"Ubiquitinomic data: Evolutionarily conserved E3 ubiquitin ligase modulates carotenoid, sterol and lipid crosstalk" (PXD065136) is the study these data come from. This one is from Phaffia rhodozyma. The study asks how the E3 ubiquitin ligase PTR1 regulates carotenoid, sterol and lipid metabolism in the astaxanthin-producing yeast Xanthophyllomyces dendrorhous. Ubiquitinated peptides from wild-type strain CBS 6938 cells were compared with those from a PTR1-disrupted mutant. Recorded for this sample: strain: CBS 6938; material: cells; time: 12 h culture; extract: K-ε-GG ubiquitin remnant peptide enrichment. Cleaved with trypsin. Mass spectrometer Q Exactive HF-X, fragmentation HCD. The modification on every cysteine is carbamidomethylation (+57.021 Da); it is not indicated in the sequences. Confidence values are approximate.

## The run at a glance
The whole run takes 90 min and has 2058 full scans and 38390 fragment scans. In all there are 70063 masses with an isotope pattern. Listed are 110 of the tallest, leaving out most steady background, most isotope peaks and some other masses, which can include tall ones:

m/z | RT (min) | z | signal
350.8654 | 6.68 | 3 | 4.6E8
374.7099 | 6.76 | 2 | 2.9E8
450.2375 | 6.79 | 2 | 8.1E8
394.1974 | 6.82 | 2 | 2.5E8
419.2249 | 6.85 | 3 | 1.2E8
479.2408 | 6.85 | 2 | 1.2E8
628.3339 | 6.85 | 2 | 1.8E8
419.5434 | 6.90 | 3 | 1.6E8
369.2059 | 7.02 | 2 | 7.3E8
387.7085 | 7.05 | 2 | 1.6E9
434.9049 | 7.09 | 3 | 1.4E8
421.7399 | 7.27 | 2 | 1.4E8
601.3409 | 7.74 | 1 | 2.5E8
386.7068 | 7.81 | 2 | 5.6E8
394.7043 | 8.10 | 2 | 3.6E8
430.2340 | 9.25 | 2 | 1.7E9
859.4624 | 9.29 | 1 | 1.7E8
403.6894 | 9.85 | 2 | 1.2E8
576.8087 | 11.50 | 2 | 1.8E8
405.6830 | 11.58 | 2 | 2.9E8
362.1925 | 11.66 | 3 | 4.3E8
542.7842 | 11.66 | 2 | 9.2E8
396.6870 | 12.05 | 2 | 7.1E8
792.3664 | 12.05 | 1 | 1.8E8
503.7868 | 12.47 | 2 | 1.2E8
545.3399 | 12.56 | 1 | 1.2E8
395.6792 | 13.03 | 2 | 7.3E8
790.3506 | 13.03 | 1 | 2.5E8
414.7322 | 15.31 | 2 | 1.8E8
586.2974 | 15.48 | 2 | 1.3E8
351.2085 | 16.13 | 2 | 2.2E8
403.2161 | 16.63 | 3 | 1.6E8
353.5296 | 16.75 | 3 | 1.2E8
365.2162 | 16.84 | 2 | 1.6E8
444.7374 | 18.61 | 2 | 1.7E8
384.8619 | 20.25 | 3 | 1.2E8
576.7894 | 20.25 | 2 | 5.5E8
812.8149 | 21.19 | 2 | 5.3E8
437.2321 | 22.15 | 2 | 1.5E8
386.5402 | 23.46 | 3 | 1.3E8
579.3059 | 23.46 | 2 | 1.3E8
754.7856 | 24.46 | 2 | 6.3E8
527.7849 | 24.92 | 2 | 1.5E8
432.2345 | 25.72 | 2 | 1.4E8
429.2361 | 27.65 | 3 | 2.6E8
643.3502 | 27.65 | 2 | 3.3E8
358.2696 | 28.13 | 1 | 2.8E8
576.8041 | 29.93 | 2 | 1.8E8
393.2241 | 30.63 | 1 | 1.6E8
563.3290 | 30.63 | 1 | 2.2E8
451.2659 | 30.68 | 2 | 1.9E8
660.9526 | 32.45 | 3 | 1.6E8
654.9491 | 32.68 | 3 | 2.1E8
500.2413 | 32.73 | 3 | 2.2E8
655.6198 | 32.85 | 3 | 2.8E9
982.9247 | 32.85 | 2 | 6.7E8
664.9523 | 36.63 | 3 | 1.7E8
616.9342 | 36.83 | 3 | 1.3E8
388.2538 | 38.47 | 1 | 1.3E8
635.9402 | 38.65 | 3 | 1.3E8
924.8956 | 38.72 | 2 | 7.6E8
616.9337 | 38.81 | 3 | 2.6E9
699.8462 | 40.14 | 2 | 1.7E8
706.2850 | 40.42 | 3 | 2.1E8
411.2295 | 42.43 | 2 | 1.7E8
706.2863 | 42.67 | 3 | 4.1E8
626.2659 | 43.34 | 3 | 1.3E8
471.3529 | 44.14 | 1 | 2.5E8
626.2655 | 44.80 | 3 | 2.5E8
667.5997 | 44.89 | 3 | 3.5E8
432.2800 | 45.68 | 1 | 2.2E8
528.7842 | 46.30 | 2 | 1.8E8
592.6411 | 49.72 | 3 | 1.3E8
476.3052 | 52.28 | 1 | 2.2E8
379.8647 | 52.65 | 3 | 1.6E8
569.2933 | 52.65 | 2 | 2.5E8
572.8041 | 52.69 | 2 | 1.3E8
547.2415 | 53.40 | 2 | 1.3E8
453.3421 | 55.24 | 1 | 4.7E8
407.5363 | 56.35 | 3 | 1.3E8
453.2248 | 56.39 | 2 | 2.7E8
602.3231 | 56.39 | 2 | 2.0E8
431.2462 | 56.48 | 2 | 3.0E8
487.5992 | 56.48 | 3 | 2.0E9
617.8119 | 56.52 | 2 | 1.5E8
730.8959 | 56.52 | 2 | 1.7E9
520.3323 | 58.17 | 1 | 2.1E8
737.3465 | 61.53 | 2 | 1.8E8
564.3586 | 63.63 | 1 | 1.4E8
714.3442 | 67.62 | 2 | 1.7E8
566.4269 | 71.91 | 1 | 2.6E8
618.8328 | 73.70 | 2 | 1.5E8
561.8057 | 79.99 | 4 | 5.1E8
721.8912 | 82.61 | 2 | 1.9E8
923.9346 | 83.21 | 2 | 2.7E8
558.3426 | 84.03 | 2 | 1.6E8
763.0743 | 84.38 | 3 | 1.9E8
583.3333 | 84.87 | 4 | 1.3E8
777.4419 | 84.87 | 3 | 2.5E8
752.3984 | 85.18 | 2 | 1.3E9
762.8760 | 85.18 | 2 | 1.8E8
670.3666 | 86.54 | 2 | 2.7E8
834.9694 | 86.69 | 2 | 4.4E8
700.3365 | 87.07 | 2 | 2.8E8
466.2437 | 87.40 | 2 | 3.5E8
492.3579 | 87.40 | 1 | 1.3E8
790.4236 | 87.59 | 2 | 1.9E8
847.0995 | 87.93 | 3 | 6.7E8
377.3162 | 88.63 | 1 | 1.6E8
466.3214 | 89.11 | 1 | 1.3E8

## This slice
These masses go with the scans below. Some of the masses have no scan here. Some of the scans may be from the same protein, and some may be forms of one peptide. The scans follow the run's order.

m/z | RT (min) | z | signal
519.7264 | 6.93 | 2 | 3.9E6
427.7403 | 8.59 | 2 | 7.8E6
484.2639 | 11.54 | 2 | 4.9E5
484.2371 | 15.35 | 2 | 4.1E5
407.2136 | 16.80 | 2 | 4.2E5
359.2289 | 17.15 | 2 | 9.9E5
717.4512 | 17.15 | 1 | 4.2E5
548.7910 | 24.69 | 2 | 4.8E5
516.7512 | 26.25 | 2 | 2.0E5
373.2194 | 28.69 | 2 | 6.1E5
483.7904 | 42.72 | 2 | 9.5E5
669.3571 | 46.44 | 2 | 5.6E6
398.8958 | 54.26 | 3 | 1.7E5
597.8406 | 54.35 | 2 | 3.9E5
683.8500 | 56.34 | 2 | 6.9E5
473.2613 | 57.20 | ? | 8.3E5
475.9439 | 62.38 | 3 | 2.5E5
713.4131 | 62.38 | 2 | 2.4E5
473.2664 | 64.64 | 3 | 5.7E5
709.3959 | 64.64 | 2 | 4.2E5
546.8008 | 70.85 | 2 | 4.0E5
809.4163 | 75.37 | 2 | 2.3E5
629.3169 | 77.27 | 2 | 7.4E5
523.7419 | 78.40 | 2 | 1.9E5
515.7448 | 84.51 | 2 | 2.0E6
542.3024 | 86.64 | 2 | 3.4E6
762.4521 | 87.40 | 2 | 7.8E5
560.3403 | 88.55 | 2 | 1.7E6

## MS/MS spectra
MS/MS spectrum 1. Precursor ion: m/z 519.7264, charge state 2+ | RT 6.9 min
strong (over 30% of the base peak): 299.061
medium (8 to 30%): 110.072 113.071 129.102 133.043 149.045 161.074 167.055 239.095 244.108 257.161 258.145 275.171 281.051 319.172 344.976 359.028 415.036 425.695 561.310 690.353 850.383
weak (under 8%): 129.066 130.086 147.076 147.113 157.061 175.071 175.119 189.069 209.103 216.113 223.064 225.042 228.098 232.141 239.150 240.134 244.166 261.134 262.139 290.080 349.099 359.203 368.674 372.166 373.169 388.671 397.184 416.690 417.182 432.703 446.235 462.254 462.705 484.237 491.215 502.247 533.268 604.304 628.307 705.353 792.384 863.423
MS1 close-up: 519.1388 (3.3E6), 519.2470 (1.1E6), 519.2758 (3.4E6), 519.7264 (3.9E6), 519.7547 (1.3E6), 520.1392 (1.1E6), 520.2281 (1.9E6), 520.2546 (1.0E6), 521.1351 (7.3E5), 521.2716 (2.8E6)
Marked peaks:
| m/z | ion |
|---|---|
| 133.043 | imm C(cam) |
| 161.074 | a(2) |
| 175.119 | y(1) |
| 189.069 | b(2) |
| 232.141 | y(2) |
| 319.172 | y(3) |
| 349.099 | b(3) |
| 416.690 | y(6)-H2O++ |
| 417.182 | y(6)-NH3++ |
| 425.695 | y(6)++ |
| 491.215 | y(7)++ |
| 561.310 | y(4) |
| 690.353 | y(5) |
| 850.383 | y(6) |
Likeliest peptide: GMCEK[+114.0429]SGR (very high, 99%)

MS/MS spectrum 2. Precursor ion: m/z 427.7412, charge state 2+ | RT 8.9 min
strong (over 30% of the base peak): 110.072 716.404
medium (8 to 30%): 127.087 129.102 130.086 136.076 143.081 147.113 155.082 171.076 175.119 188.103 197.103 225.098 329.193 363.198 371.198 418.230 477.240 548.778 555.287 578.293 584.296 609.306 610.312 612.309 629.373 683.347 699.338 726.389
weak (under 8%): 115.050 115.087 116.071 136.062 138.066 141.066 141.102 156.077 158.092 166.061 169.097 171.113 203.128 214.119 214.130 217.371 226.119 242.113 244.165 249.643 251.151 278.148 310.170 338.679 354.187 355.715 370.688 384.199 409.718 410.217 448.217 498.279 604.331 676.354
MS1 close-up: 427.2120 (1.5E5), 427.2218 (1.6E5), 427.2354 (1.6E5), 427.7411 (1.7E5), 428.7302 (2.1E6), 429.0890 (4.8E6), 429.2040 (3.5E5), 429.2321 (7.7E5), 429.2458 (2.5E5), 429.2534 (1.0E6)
Marked peaks:
| m/z | ion |
|---|---|
| 110.072 | imm H |
| 158.092 | y(1)-NH3 |
| 175.119 | y(1) |
| 197.103 | a(2) |
| 225.098 | b(2) |
| 418.230 | p-H2O++ |
| 629.373 | y(6) |
| 716.404 | y(7) |
Likeliest peptide: HSGQVGLR with an M+1 precursor (very low, 25%)

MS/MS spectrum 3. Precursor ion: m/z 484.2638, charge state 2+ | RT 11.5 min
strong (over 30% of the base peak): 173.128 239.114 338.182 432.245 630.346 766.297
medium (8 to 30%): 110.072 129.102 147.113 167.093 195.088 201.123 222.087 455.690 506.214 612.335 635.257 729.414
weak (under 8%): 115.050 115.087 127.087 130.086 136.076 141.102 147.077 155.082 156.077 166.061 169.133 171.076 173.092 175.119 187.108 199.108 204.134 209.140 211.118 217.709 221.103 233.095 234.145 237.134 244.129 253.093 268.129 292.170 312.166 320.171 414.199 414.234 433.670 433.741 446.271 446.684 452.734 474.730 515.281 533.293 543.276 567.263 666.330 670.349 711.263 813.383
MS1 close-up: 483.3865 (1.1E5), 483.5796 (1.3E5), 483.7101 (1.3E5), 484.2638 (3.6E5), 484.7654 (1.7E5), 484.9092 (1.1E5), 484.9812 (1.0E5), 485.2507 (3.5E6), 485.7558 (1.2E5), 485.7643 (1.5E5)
Marked peaks:
| m/z | ion |
|---|---|
| 110.072 | imm H |
| 129.102 | y(1)-H2O |
| 130.086 | y(1)-NH3 |
| 147.113 | y(1) |
| 199.108 | int. PT |
| 209.140 | int. HV-CO |
| 211.118 | a(2) |
| 221.103 | b(2)-H2O |
| 234.145 | y(2) |
| 237.134 | int. HV |
| 239.114 | b(2) |
| 320.171 | b(3)-H2O |
| 338.182 | b(3) |
| 414.234 | y(4)-H2O |
| 432.245 | y(4) |
| 433.741 | y(8)++ |
| 515.281 | y(5)-H2O |
| 533.293 | y(5) |
| 612.335 | y(6)-H2O |
| 630.346 | y(6) |
| 729.414 | y(7) |
Likeliest peptide: THVPTPTSK (very high, 99%)

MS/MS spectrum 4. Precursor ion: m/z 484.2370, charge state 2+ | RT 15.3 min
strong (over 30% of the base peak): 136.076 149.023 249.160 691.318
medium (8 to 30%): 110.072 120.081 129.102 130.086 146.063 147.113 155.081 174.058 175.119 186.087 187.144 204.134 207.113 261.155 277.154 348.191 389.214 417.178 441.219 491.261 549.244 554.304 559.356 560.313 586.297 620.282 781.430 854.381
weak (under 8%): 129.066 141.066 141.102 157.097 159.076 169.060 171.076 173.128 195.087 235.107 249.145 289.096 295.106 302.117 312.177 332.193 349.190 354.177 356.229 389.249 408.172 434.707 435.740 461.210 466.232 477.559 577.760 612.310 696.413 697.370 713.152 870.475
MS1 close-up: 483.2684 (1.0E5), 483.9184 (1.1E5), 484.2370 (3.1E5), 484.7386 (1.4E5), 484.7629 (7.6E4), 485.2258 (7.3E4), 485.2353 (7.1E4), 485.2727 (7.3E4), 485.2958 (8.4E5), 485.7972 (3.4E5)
Marked peaks:
| m/z | ion |
|---|---|
| 129.066 | int. GA |
| 129.102 | y(1)-H2O |
| 130.086 | y(1)-NH3 |
| 136.076 | imm Y |
| 147.113 | y(1) |
| 186.087 | int. GAG |
| 204.134 | y(2) |
| 207.113 | int. YA-CO |
| 235.107 | int. YA |
| 249.160 | a(2) |
| 261.155 | y(3) |
| 277.154 | b(2) |
| 289.096 | int. ACG |
| 332.193 | y(4) |
| 348.191 | b(3) |
| 389.214 | y(5) |
| 549.244 | y(6) |
| 620.282 | y(7) |
| 691.318 | y(8) |
| 854.381 | y(9) |
Likeliest peptide: IYAACGAGGK (very high, 99%)

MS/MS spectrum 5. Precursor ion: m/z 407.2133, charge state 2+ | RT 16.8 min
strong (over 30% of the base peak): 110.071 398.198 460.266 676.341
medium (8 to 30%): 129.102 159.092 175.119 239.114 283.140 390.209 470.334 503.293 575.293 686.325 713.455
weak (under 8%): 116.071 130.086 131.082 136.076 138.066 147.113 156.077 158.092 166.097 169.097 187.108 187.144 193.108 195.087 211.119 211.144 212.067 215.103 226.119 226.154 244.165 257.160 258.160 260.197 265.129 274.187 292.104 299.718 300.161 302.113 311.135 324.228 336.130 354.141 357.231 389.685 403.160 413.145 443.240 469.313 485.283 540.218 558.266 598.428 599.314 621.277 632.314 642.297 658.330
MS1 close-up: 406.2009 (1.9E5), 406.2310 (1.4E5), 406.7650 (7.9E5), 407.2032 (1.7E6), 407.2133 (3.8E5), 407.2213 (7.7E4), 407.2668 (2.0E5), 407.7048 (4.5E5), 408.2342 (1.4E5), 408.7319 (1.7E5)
Marked peaks: none made
Likeliest peptide: unassigned

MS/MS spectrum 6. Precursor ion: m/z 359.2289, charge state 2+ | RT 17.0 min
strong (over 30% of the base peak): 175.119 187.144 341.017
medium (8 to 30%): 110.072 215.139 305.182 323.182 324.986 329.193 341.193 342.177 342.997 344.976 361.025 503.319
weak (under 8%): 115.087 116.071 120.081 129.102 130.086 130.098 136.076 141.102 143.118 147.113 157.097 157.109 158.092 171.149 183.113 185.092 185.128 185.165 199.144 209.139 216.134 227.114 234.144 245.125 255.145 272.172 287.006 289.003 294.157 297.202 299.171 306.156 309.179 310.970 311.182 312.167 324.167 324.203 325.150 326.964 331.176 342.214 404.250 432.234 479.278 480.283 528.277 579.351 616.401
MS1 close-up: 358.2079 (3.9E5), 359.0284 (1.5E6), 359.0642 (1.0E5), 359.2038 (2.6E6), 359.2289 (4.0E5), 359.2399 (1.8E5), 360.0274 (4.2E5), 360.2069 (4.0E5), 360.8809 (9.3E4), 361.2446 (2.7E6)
Marked peaks:
| m/z | ion |
|---|---|
| 129.102 | y(1)-H2O |
| 130.086 | y(1)-NH3 |
| 147.113 | y(1) |
| 187.144 | a(2) |
| 215.139 | b(2) |
| 216.134 | y(2)-H2O |
| 234.144 | y(2) |
| 305.182 | y(3) |
| 404.250 | y(4) |
| 503.319 | y(5) |
| 616.401 | y(6) |
Likeliest peptide: TLVVASK (very high, 99%)

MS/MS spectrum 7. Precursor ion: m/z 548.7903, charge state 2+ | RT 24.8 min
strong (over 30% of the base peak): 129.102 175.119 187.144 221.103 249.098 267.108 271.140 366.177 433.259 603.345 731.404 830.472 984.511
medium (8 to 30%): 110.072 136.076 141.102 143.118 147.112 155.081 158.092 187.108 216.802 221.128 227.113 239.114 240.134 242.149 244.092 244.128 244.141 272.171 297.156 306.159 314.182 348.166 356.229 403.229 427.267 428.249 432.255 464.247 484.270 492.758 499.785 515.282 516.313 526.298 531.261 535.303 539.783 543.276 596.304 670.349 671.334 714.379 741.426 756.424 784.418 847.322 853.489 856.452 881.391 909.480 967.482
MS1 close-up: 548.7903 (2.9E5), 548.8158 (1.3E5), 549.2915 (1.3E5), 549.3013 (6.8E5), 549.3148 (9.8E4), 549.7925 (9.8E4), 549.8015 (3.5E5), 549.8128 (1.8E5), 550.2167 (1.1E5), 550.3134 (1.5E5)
Marked peaks:
| m/z | ion |
|---|---|
| 110.072 | imm H |
| 158.092 | y(1)-NH3 |
| 175.119 | y(1) |
| 239.114 | a(2) |
| 249.098 | b(2)-H2O |
| 267.108 | b(2) |
| 348.166 | b(3)-H2O |
| 366.177 | b(3) |
| 403.229 | y(3) |
| 428.249 | int. VQSL |
| 484.270 | y(8)++ |
| 516.313 | y(4) |
| 539.783 | p-H2O++ |
| 603.345 | y(5) |
| 714.379 | y(6)-NH3 |
| 731.404 | y(6) |
| 830.472 | y(7) |
Likeliest peptide: EHVQSLVER (very high, 99%)

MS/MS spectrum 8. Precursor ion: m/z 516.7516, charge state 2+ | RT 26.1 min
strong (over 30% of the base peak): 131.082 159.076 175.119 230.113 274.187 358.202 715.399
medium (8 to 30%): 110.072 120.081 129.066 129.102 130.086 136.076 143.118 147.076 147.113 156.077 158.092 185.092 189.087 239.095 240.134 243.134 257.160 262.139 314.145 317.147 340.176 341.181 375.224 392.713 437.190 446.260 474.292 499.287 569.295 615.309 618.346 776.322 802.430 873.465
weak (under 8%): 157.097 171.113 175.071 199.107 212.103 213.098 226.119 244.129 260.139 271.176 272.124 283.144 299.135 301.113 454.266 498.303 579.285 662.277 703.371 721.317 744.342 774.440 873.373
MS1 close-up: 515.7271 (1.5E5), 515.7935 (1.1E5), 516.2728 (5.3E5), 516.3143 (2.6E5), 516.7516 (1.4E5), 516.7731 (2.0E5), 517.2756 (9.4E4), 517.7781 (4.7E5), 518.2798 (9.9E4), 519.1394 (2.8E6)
Marked peaks:
| m/z | ion |
|---|---|
| 110.072 | imm H |
| 147.076 | a(2) |
| 156.077 | y(1) |
| 175.071 | b(2) |
| 213.098 | y(2) |
| 301.113 | b(4)-H2O |
| 314.145 | y(3) |
| 615.309 | y(6) |
Likeliest peptide: SSSGVSTLTGH (moderate, 75%)

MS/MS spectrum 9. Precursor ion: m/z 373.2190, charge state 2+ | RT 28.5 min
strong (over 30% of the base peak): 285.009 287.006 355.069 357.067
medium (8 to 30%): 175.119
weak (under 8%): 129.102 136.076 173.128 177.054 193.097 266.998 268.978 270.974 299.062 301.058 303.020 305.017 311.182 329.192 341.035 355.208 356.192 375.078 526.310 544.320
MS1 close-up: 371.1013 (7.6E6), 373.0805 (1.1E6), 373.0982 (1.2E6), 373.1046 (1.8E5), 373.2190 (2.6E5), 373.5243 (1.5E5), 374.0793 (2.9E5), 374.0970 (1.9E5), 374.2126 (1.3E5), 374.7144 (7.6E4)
Marked peaks: none made
Likeliest peptide: none found

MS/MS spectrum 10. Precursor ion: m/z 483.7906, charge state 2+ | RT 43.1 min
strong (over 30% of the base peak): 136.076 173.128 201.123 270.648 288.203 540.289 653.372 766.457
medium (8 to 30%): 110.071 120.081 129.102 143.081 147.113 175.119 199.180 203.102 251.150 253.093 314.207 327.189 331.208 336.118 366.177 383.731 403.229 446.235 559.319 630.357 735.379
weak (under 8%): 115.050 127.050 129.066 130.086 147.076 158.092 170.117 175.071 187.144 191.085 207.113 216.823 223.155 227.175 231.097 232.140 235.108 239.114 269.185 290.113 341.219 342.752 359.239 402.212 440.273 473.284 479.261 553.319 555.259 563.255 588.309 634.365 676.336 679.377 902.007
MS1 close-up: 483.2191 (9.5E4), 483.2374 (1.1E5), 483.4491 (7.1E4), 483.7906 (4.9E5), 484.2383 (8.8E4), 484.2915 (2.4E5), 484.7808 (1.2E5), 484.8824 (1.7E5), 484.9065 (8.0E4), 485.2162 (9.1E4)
Marked peaks:
| m/z | ion |
|---|---|
| 110.071 | imm H |
| 158.092 | y(1)-NH3 |
| 173.128 | a(2) |
| 175.119 | y(1) |
| 199.180 | int. II-CO |
| 201.123 | b(2) |
| 223.155 | int. LH-CO |
| 227.175 | int. II |
| 251.150 | int. LH |
| 253.093 | int. HD |
| 270.648 | y(4)++ |
| 288.203 | y(2) |
| 314.207 | b(3) |
| 327.189 | y(5)++ |
| 366.177 | int. LHD |
| 383.731 | y(6)++ |
| 403.229 | y(3) |
| 440.273 | y(7)++ |
| 479.261 | int. ILHD |
| 540.289 | y(4) |
| 653.372 | y(5) |
| 679.377 | b(6) |
| 766.457 | y(6) |
Likeliest peptide: SIILHDIR (very high, 99%)
Probable co-eluting peptide: GDYAIDVGR (2+), giving y(2) 232.140, y(3) 331.208, b(3) 336.118, y(4) 446.235, y(5) 559.319, y(6) 630.357

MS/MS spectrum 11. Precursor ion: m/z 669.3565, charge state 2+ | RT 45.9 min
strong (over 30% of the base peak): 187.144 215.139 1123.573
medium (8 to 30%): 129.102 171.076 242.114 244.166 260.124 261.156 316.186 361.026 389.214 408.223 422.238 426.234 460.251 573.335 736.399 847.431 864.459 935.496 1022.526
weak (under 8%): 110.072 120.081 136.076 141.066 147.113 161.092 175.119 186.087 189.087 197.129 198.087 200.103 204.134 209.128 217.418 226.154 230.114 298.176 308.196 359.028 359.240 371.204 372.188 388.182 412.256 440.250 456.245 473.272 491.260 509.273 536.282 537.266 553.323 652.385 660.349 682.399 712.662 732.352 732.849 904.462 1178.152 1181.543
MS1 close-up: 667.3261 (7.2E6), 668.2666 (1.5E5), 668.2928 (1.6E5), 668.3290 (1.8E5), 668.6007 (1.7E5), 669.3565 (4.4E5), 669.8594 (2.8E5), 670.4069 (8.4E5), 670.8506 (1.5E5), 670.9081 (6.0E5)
Marked peaks:
| m/z | ion |
|---|---|
| 129.102 | y(1)-H2O |
| 136.076 | imm Y |
| 147.113 | y(1) |
| 161.092 | int. TS-CO |
| 171.076 | int. TS-H2O |
| 186.087 | int. QG |
| 187.144 | a(2) |
| 189.087 | int. TS |
| 197.129 | b(2)-H2O |
| 200.103 | int. AQ |
| 204.134 | y(2) |
| 215.139 | b(2) |
| 242.114 | int. TSA-H2O |
| 260.124 | int. TSA |
| 261.156 | y(3) |
| 298.176 | b(3)-H2O |
| 316.186 | b(3) |
| 371.204 | y(4)-H2O |
| 372.188 | y(4)-NH3 |
| 388.182 | int. TSAQ |
| 389.214 | y(4) |
| 456.245 | b(5)-H2O |
| 460.251 | y(5) |
| 573.335 | y(6) |
| 660.349 | p-H2O++ |
| 736.399 | y(7) |
| 847.431 | y(8)-NH3 |
| 864.459 | y(8) |
| 935.496 | y(9) |
| 1022.526 | y(10) |
| 1123.573 | y(11) |
Likeliest peptide: TLTSAQYLAQGGK (very high, 99%)

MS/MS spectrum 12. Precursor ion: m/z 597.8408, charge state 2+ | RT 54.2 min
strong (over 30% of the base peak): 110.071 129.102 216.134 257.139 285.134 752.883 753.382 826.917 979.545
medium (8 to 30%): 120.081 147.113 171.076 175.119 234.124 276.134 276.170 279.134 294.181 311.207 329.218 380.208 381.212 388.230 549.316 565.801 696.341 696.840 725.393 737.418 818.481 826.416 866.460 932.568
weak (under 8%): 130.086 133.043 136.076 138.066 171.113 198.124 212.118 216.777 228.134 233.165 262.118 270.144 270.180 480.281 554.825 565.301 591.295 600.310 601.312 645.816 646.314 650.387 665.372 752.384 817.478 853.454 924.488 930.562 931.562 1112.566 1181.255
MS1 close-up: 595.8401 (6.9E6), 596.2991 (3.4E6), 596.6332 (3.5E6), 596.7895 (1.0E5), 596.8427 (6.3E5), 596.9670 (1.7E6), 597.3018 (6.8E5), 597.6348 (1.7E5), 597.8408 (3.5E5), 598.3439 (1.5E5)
Marked peaks:
| m/z | ion |
|---|---|
| 120.081 | imm F |
| 129.102 | y(1)-H2O |
| 130.086 | y(1)-NH3 |
| 147.113 | y(1) |
| 198.124 | b(2)-H2O |
| 216.134 | b(2) |
| 270.180 | int. GLV |
| 276.170 | y(2)-H2O |
| 294.181 | y(2) |
| 311.207 | b(3)-H2O |
| 329.218 | b(3) |
| 381.212 | y(3) |
| 480.281 | y(4) |
| 650.387 | y(6) |
| 737.418 | y(7) |
| 866.460 | y(8) |
| 979.545 | y(9) |
Likeliest peptide: SKLESGLVSFK (very high, 99%)

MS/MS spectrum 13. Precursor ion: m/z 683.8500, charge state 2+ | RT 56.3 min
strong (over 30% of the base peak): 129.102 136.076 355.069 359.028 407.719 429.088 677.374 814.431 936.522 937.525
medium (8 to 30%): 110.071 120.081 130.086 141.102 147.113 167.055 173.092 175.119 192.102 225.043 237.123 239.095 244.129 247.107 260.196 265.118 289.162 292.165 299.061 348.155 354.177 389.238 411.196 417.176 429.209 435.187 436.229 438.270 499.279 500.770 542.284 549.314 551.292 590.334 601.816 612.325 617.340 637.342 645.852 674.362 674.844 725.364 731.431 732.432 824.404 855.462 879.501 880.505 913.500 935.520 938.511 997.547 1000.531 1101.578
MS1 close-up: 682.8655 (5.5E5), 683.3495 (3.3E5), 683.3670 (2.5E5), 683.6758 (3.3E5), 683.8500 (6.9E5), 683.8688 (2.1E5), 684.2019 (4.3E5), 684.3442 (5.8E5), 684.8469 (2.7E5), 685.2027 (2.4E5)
Marked peaks:
| m/z | ion |
|---|---|
| 110.071 | imm H |
| 120.081 | imm F |
| 136.076 | imm Y |
| 175.119 | y(1) |
| 237.123 | a(2) |
| 247.107 | b(2)-H2O |
| 265.118 | b(2) |
| 289.162 | y(3) |
| 348.155 | b(3)-H2O |
| 407.719 | y(7)++ |
| 435.187 | b(4)-H2O |
| 436.229 | y(4) |
| 500.770 | y(9)++ |
| 542.284 | y(10)-H2O++ |
| 549.314 | y(5) |
| 551.292 | y(10)++ |
| 601.816 | y(11)++ |
| 677.374 | y(6) |
| 814.431 | y(7) |
| 913.500 | y(8) |
| 1000.531 | y(9) |
| 1101.578 | y(10) |
Likeliest peptide: YTTSVHQLFGGR with an M+1 precursor (very high, 99%)

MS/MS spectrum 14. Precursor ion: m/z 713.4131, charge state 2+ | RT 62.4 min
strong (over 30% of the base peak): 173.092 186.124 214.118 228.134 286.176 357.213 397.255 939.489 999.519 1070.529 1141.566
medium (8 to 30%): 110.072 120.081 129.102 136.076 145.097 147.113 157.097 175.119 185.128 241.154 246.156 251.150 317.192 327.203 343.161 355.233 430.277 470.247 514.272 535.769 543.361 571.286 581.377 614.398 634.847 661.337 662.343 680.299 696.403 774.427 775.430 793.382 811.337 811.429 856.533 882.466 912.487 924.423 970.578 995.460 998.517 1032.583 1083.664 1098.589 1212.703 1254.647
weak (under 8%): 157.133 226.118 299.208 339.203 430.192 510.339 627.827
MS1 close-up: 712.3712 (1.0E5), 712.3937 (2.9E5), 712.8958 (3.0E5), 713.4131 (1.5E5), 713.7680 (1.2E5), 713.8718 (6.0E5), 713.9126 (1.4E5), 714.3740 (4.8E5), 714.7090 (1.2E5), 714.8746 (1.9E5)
Marked peaks:
| m/z | ion |
|---|---|
| 175.119 | y(1) |
| 186.124 | a(2) |
| 214.118 | b(2) |
| 246.156 | y(2) |
| 317.192 | y(3) |
| 343.161 | b(3) |
| 430.277 | y(4) |
| 543.361 | y(5) |
| 614.398 | y(6) |
| 856.533 | y(7) |
| 970.578 | y(8) |
| 1083.664 | y(9) |
| 1212.703 | y(10) |
Likeliest peptide: NVEINK[+114.0429]ALLAAR (very high, 99%)
Probable co-eluting peptide: TALAMGADDAIHIK (2+), giving y(1) 147.113, b(2) 173.092, b(3) 286.176, b(4) 357.213, y(3) 397.255, y(4) 510.339, y(5) 581.377, y(6) 696.403, y(7) 811.429, y(8) 882.466, y(9) 939.489, y(10) 1070.529, y(11) 1141.566, y(12) 1254.647

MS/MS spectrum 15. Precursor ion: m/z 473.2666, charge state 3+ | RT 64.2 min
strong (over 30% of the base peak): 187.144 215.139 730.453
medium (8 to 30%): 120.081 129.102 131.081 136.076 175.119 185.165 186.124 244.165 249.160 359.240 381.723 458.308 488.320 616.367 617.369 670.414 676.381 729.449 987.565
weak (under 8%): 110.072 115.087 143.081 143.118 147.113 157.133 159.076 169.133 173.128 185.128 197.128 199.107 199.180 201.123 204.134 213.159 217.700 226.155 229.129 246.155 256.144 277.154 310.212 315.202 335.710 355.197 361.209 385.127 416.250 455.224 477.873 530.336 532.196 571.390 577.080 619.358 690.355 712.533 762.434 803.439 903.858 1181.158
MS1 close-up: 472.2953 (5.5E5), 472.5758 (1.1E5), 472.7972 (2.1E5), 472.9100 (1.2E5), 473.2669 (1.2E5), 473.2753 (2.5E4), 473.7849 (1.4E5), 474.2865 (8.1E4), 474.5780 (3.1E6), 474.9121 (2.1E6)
Marked peaks:
| m/z | ion |
|---|---|
| 131.081 | a(2) |
| 159.076 | b(2) |
| 175.119 | y(1) |
| 488.320 | y(4) |
| 619.358 | y(5) |
| 676.381 | y(6) |
| 987.565 | y(9) |
Likeliest peptide: TGSGKPTLGMSLLR (high, 90%)
Probable co-eluting peptide: SCHFPSEIVIAR (3+), giving y(2) 246.155, y(3) 359.240, b(3) 385.127, y(4) 458.308, b(4) 532.196, y(5) 571.390

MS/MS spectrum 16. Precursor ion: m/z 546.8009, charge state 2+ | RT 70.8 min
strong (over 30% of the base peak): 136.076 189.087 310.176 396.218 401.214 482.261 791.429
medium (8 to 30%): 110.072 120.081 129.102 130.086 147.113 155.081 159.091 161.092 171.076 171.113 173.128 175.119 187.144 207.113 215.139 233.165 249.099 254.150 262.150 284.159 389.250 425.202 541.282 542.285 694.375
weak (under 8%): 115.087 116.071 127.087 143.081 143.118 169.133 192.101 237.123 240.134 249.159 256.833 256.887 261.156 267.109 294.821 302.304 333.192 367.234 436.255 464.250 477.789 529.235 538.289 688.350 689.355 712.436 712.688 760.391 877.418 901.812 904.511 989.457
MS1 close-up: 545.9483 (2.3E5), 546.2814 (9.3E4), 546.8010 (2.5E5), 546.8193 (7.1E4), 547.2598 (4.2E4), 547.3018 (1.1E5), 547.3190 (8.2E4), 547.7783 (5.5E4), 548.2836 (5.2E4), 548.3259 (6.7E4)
Marked peaks:
| m/z | ion |
|---|---|
| 127.087 | int. PG-CO |
| 129.102 | y(1)-H2O |
| 130.086 | y(1)-NH3 |
| 136.076 | imm Y |
| 147.113 | y(1) |
| 155.081 | int. PG |
| 161.092 | a(2) |
| 171.076 | b(2)-H2O |
| 189.087 | b(2) |
| 254.150 | int. PGV |
| 284.159 | b(3)-H2O |
| 310.176 | y(2) |
| 367.234 | int. LPGV |
| 396.218 | y(7)++ |
| 425.202 | y(3) |
| 482.261 | int. PGVLD |
| 538.289 | y(4) |
| 694.375 | y(6) |
| 791.429 | y(7) |
| 904.511 | y(8) |
Likeliest peptide: TSLPGVLDYK (very high, 99%)

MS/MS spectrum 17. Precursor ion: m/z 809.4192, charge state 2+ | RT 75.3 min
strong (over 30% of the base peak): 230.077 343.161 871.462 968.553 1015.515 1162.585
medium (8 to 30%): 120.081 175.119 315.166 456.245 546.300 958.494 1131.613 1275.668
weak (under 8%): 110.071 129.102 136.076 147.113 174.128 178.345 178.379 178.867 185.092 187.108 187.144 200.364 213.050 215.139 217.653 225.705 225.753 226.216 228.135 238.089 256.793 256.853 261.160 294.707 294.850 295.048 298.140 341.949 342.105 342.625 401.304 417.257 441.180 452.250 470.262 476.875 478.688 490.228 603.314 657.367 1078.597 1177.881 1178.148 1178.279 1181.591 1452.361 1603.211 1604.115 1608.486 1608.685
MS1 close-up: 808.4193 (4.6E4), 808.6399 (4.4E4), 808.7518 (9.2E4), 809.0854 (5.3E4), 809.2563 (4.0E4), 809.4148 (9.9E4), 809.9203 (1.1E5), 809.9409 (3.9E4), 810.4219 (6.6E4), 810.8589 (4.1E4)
Marked peaks:
| m/z | ion |
|---|---|
| 120.081 | imm F |
| 175.119 | y(1) |
| 185.092 | int. SP |
| 213.050 | b(2)-NH3 |
| 228.135 | int. NI |
| 230.077 | b(2) |
| 261.160 | int. LF |
| 315.166 | a(3) |
| 343.161 | b(3) |
| 417.257 | y(2) |
| 456.245 | b(4) |
| 546.300 | y(3) |
| 603.314 | b(5) |
| 871.462 | y(6) |
| 958.494 | y(7) |
| 1015.515 | y(8) |
| 1162.585 | y(9) |
| 1275.668 | y(10) |
Likeliest peptide: DNILFGSPLDEK[+114.0429]R (very high, 99%)

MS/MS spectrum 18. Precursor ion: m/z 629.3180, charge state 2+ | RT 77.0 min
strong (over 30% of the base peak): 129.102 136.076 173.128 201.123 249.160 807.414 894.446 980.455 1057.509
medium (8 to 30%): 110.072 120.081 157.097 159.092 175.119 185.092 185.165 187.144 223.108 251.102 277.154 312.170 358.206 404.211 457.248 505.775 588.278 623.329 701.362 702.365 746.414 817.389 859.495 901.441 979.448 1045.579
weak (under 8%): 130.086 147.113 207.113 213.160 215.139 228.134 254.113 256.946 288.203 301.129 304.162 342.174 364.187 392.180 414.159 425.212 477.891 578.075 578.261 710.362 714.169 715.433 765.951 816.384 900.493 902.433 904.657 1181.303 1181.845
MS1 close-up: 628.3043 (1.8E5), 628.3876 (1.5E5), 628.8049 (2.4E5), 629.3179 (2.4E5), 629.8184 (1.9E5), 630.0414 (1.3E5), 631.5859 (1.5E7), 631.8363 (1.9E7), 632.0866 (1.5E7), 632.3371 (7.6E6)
Marked peaks:
| m/z | ion |
|---|---|
| 120.081 | imm F |
| 136.076 | imm Y |
| 157.097 | int. SP-CO |
| 173.128 | a(2) |
| 175.119 | y(1) |
| 185.092 | int. SP |
| 201.123 | b(2) |
| 223.108 | int. YS-CO |
| 251.102 | int. YS |
| 312.170 | y(5)++ |
| 364.187 | b(3) |
| 404.211 | y(7)++ |
| 623.329 | y(5) |
| 710.362 | y(6) |
| 807.414 | y(7) |
| 894.446 | y(8) |
| 1057.509 | y(9) |
Likeliest peptide: TVYSPSPFGFR (very high, 99%)
Probable co-eluting peptide: YIYDLYYSR (2+), giving b(2) 277.154, y(3) 425.212, y(4) 588.278, y(5) 701.362, y(6) 816.384, y(7) 979.448

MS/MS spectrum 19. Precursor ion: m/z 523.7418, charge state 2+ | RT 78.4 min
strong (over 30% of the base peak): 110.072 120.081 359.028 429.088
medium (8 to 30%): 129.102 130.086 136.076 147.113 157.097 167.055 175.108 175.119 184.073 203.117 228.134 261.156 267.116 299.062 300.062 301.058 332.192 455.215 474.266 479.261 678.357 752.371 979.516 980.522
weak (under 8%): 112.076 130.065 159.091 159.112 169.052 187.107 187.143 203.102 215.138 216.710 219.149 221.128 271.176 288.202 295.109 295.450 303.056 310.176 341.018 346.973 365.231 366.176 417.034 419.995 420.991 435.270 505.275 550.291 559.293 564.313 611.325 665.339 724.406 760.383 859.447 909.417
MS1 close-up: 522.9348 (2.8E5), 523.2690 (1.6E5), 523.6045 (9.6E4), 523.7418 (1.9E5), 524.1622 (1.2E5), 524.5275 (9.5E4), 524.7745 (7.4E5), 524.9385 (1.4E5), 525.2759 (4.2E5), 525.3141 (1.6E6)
Marked peaks:
| m/z | ion |
|---|---|
| 120.081 | imm F |
| 129.102 | y(1)-H2O |
| 130.086 | y(1)-NH3 |
| 147.113 | y(1) |
| 159.091 | imm W |
| 187.107 | y(2)-NH3 |
| 261.156 | y(3) |
| 267.116 | a(2) |
| 295.109 | b(2) |
| 332.192 | y(4) |
| 479.261 | y(5) |
| 665.339 | y(6) |
| 752.371 | y(7) |
Likeliest peptide: M[+15.9949]FSWFAGGK (very high, 99%)

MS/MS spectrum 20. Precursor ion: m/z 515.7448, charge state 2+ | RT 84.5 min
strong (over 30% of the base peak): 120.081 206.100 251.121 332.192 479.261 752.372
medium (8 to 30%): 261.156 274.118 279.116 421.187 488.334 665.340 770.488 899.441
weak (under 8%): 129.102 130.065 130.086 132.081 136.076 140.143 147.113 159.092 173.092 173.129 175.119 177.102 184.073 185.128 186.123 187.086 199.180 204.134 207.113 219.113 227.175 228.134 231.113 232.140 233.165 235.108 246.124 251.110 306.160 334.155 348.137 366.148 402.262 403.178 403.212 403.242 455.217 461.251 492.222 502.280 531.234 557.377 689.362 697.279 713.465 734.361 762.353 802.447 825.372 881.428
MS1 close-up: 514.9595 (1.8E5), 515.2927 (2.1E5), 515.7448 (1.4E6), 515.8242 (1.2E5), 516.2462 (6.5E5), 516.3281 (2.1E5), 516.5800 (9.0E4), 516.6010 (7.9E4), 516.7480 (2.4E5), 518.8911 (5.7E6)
Relative to scan 19, this peptide measures about 15.99 Da lighter. Shared peaks include that scan's y(1), y(3), y(4), y(5), y(6) and y(7). Moved by the same mass: that scan's b(2) to 279.116.
Marked peaks:
| m/z | ion |
|---|---|
| 120.081 | imm F |
| 129.102 | y(1)-H2O |
| 130.086 | y(1)-NH3 |
| 147.113 | y(1) |
| 159.092 | imm W |
| 186.123 | y(2)-H2O |
| 204.134 | y(2) |
| 207.113 | int. FS-CO |
| 219.113 | int. FA |
| 235.108 | int. FS |
| 246.124 | int. SW-CO |
| 251.121 | a(2) |
| 261.156 | y(3) |
| 274.118 | int. SW |
| 279.116 | b(2) |
| 306.160 | int. WF-CO |
| 332.192 | y(4) |
| 334.155 | int. WF |
| 348.137 | b(3)-H2O |
| 366.148 | b(3) |
| 403.178 | int. FSW-H2O |
| 421.187 | int. FSW |
| 479.261 | y(5) |
| 492.222 | int. SWFA |
| 665.340 | y(6) |
| 734.361 | y(7)-H2O |
| 752.372 | y(7) |
| 881.428 | y(8)-H2O |
| 899.441 | y(8) |
Likeliest peptide: MFSWFAGGK (very high, 99%)

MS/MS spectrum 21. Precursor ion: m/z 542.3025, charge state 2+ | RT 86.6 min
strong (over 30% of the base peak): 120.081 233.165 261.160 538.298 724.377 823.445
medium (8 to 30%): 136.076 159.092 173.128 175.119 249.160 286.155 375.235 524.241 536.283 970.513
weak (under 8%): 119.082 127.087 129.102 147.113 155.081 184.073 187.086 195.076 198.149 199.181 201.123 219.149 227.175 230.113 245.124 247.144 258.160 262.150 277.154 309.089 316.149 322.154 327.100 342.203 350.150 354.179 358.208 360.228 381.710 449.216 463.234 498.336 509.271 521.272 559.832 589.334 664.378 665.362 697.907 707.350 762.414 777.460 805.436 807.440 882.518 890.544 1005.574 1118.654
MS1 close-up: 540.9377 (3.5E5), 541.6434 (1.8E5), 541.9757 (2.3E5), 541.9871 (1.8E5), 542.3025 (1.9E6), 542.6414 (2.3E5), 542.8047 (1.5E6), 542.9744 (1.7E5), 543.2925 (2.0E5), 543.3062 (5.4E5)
Marked peaks:
| m/z | ion |
|---|---|
| 120.081 | imm F |
| 136.076 | imm Y |
| 159.092 | imm W |
| 173.128 | int. LS-CO |
| 175.119 | y(1) |
| 201.123 | int. LS |
| 219.149 | int. FV-CO |
| 233.165 | a(2) |
| 245.124 | y(2)-NH3 |
| 247.144 | int. FV |
| 249.160 | int. YL-CO |
| 258.160 | int. VW-CO |
| 261.160 | b(2) |
| 262.150 | y(2) |
| 277.154 | int. YL |
| 286.155 | int. VW |
| 322.154 | int. WY-CO |
| 350.150 | int. WY |
| 354.179 | y(5)-NH3++ |
| 358.208 | y(3)-NH3 |
| 360.228 | b(3) |
| 375.235 | y(3) |
| 449.216 | int. VWY |
| 463.234 | int. WYL |
| 521.272 | y(4)-NH3 |
| 538.298 | y(4) |
| 707.350 | y(5)-NH3 |
| 724.377 | y(5) |
| 805.436 | y(6)-H2O |
| 823.445 | y(6) |
| 970.513 | y(7) |
Likeliest peptide: IFVWYLSR (very high, 99%)

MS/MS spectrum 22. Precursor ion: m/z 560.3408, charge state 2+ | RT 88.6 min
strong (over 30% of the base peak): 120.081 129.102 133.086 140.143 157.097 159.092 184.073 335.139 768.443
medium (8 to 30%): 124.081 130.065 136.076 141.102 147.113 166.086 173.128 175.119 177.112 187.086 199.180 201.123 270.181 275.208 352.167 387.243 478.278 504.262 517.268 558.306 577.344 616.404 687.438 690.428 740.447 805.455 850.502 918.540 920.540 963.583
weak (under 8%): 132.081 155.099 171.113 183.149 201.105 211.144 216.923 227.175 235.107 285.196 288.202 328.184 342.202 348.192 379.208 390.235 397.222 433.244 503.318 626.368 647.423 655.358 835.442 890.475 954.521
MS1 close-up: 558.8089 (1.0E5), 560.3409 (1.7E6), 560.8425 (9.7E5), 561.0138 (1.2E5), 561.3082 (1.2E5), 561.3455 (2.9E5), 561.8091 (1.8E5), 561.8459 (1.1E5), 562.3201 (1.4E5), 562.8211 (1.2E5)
Marked peaks:
| m/z | ion |
|---|---|
| 129.102 | a(1) |
| 136.076 | imm Y |
| 147.113 | y(1) |
| 157.097 | b(1) |
| 270.181 | b(2) |
| 275.208 | y(2) |
| 342.202 | int. IID |
| 348.192 | int. LYA |
| 390.235 | y(3) |
| 433.244 | b(3) |
| 503.318 | y(4) |
| 616.404 | y(5) |
| 687.438 | y(6) |
| 850.502 | y(7) |
| 963.583 | y(8) |
Likeliest peptide: [+43.0058]-LLYAIIDKK (high, 90%)

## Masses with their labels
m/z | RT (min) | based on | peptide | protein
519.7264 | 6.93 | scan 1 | GMCEK[+114.0429]SGR | Multidrug resistance-associated abc transporter (A0A0F7SNI4)
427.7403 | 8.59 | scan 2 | HSGQVGLR with an M+1 precursor (only a guess) | ubiquitinyl hydrolase 1 (A0A0F7SFZ9), if the peptide is right
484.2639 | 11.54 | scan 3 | THVPTPTSK | Glucose-repressible protein and related proteins (A0A0F7SL68)
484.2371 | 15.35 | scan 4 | IYAACGAGGK | FOG: WD40 repeat (A0A0F7SUA1)
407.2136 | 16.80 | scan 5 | unlabelled | -
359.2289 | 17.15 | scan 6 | TLVVASK | Multidrug resistance-associated abc transporter (A0A0F7SNI4)
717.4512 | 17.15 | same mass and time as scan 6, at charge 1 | TLVVASK | Multidrug resistance-associated abc transporter (A0A0F7SNI4)
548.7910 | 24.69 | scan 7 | EHVQSLVER | GNAT domain (A0A0F7SRZ1)
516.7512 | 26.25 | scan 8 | SSSGVSTLTGH (uncertain) | FOG: WD40 repeat (A0A0F7SUA1), if the peptide is right
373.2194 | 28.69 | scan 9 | unlabelled | -
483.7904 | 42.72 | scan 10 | SIILHDIR | FOG: WD40 repeat (A0A0F7SUA1)
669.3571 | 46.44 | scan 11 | TLTSAQYLAQGGK | BolA (Bacterial stress-induced morphogen)-related protein (A0A0F7STX9)
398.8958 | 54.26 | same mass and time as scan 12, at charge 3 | SKLESGLVSFK | BolA (Bacterial stress-induced morphogen)-related protein (A0A0F7STX9)
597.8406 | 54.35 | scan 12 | SKLESGLVSFK | BolA (Bacterial stress-induced morphogen)-related protein (A0A0F7STX9)
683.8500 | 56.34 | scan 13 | YTTSVHQLFGGR with an M+1 precursor | Multidrug resistance-associated abc transporter (A0A0F7SNI4)
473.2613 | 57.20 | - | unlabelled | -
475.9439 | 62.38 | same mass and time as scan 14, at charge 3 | NVEINK[+114.0429]ALLAAR | Multidrug resistance-associated abc transporter (A0A0F7SNI4)
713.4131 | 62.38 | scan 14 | NVEINK[+114.0429]ALLAAR | Multidrug resistance-associated abc transporter (A0A0F7SNI4)
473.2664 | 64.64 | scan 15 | TGSGKPTLGMSLLR | Multidrug resistance-associated abc transporter (A0A0F7SNI4)
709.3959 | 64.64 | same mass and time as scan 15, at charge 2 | TGSGKPTLGMSLLR | Multidrug resistance-associated abc transporter (A0A0F7SNI4)
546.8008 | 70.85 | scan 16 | TSLPGVLDYK | ubiquitinyl hydrolase 1 (A0A0F7SFZ9)
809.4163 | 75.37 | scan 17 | DNILFGSPLDEK[+114.0429]R | Multidrug resistance-associated abc transporter (A0A0F7SNI4)
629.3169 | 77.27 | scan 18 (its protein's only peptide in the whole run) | TVYSPSPFGFR | SWI5-dependent HO expression protein 3 (A0A0F7SKT1) (rests on one peptide)
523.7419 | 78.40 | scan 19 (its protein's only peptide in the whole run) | M[+15.9949]FSWFAGGK | Uncharacterized protein (A0A0F7SI20) (rests on one peptide)
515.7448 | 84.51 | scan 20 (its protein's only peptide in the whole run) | MFSWFAGGK | Uncharacterized protein (A0A0F7SI20) (rests on one peptide)
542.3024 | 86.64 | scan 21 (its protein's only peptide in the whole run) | IFVWYLSR | NAD(P)-binding domain (A0A0F7SGI3) (rests on one peptide)
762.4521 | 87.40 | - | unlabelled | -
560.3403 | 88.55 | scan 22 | [+43.0058]-LLYAIIDKK | GNAT domain (A0A0F7SRZ1)

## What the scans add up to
- Scans 1, 6, 13, 14, 15 and 17: 6 peptides of Multidrug resistance-associated abc transporter (A0A0F7SNI4, Phaffia rhodozyma). These scans cover residues 245-256, 315-321, 1019-1030, 1316-1328, 1947-1960 and 2183-2190 of its 2206 residues.
- Scans 4 and 10: 2 peptides of FOG: WD40 repeat (A0A0F7SUA1, Phaffia rhodozyma). These scans cover residues 120-129 and 218-225 of its 330 residues. Scan 8 may belong here too.
- Scans 7 and 22: 2 peptides of GNAT domain (A0A0F7SRZ1, Phaffia rhodozyma). These scans cover residues 102-110 and 249-257 of its 261 residues.
- Scans 11 and 12: 2 peptides of BolA (Bacterial stress-induced morphogen)-related protein (A0A0F7STX9, Phaffia rhodozyma). These scans cover residues 11-21 and 75-87 of its 92 residues.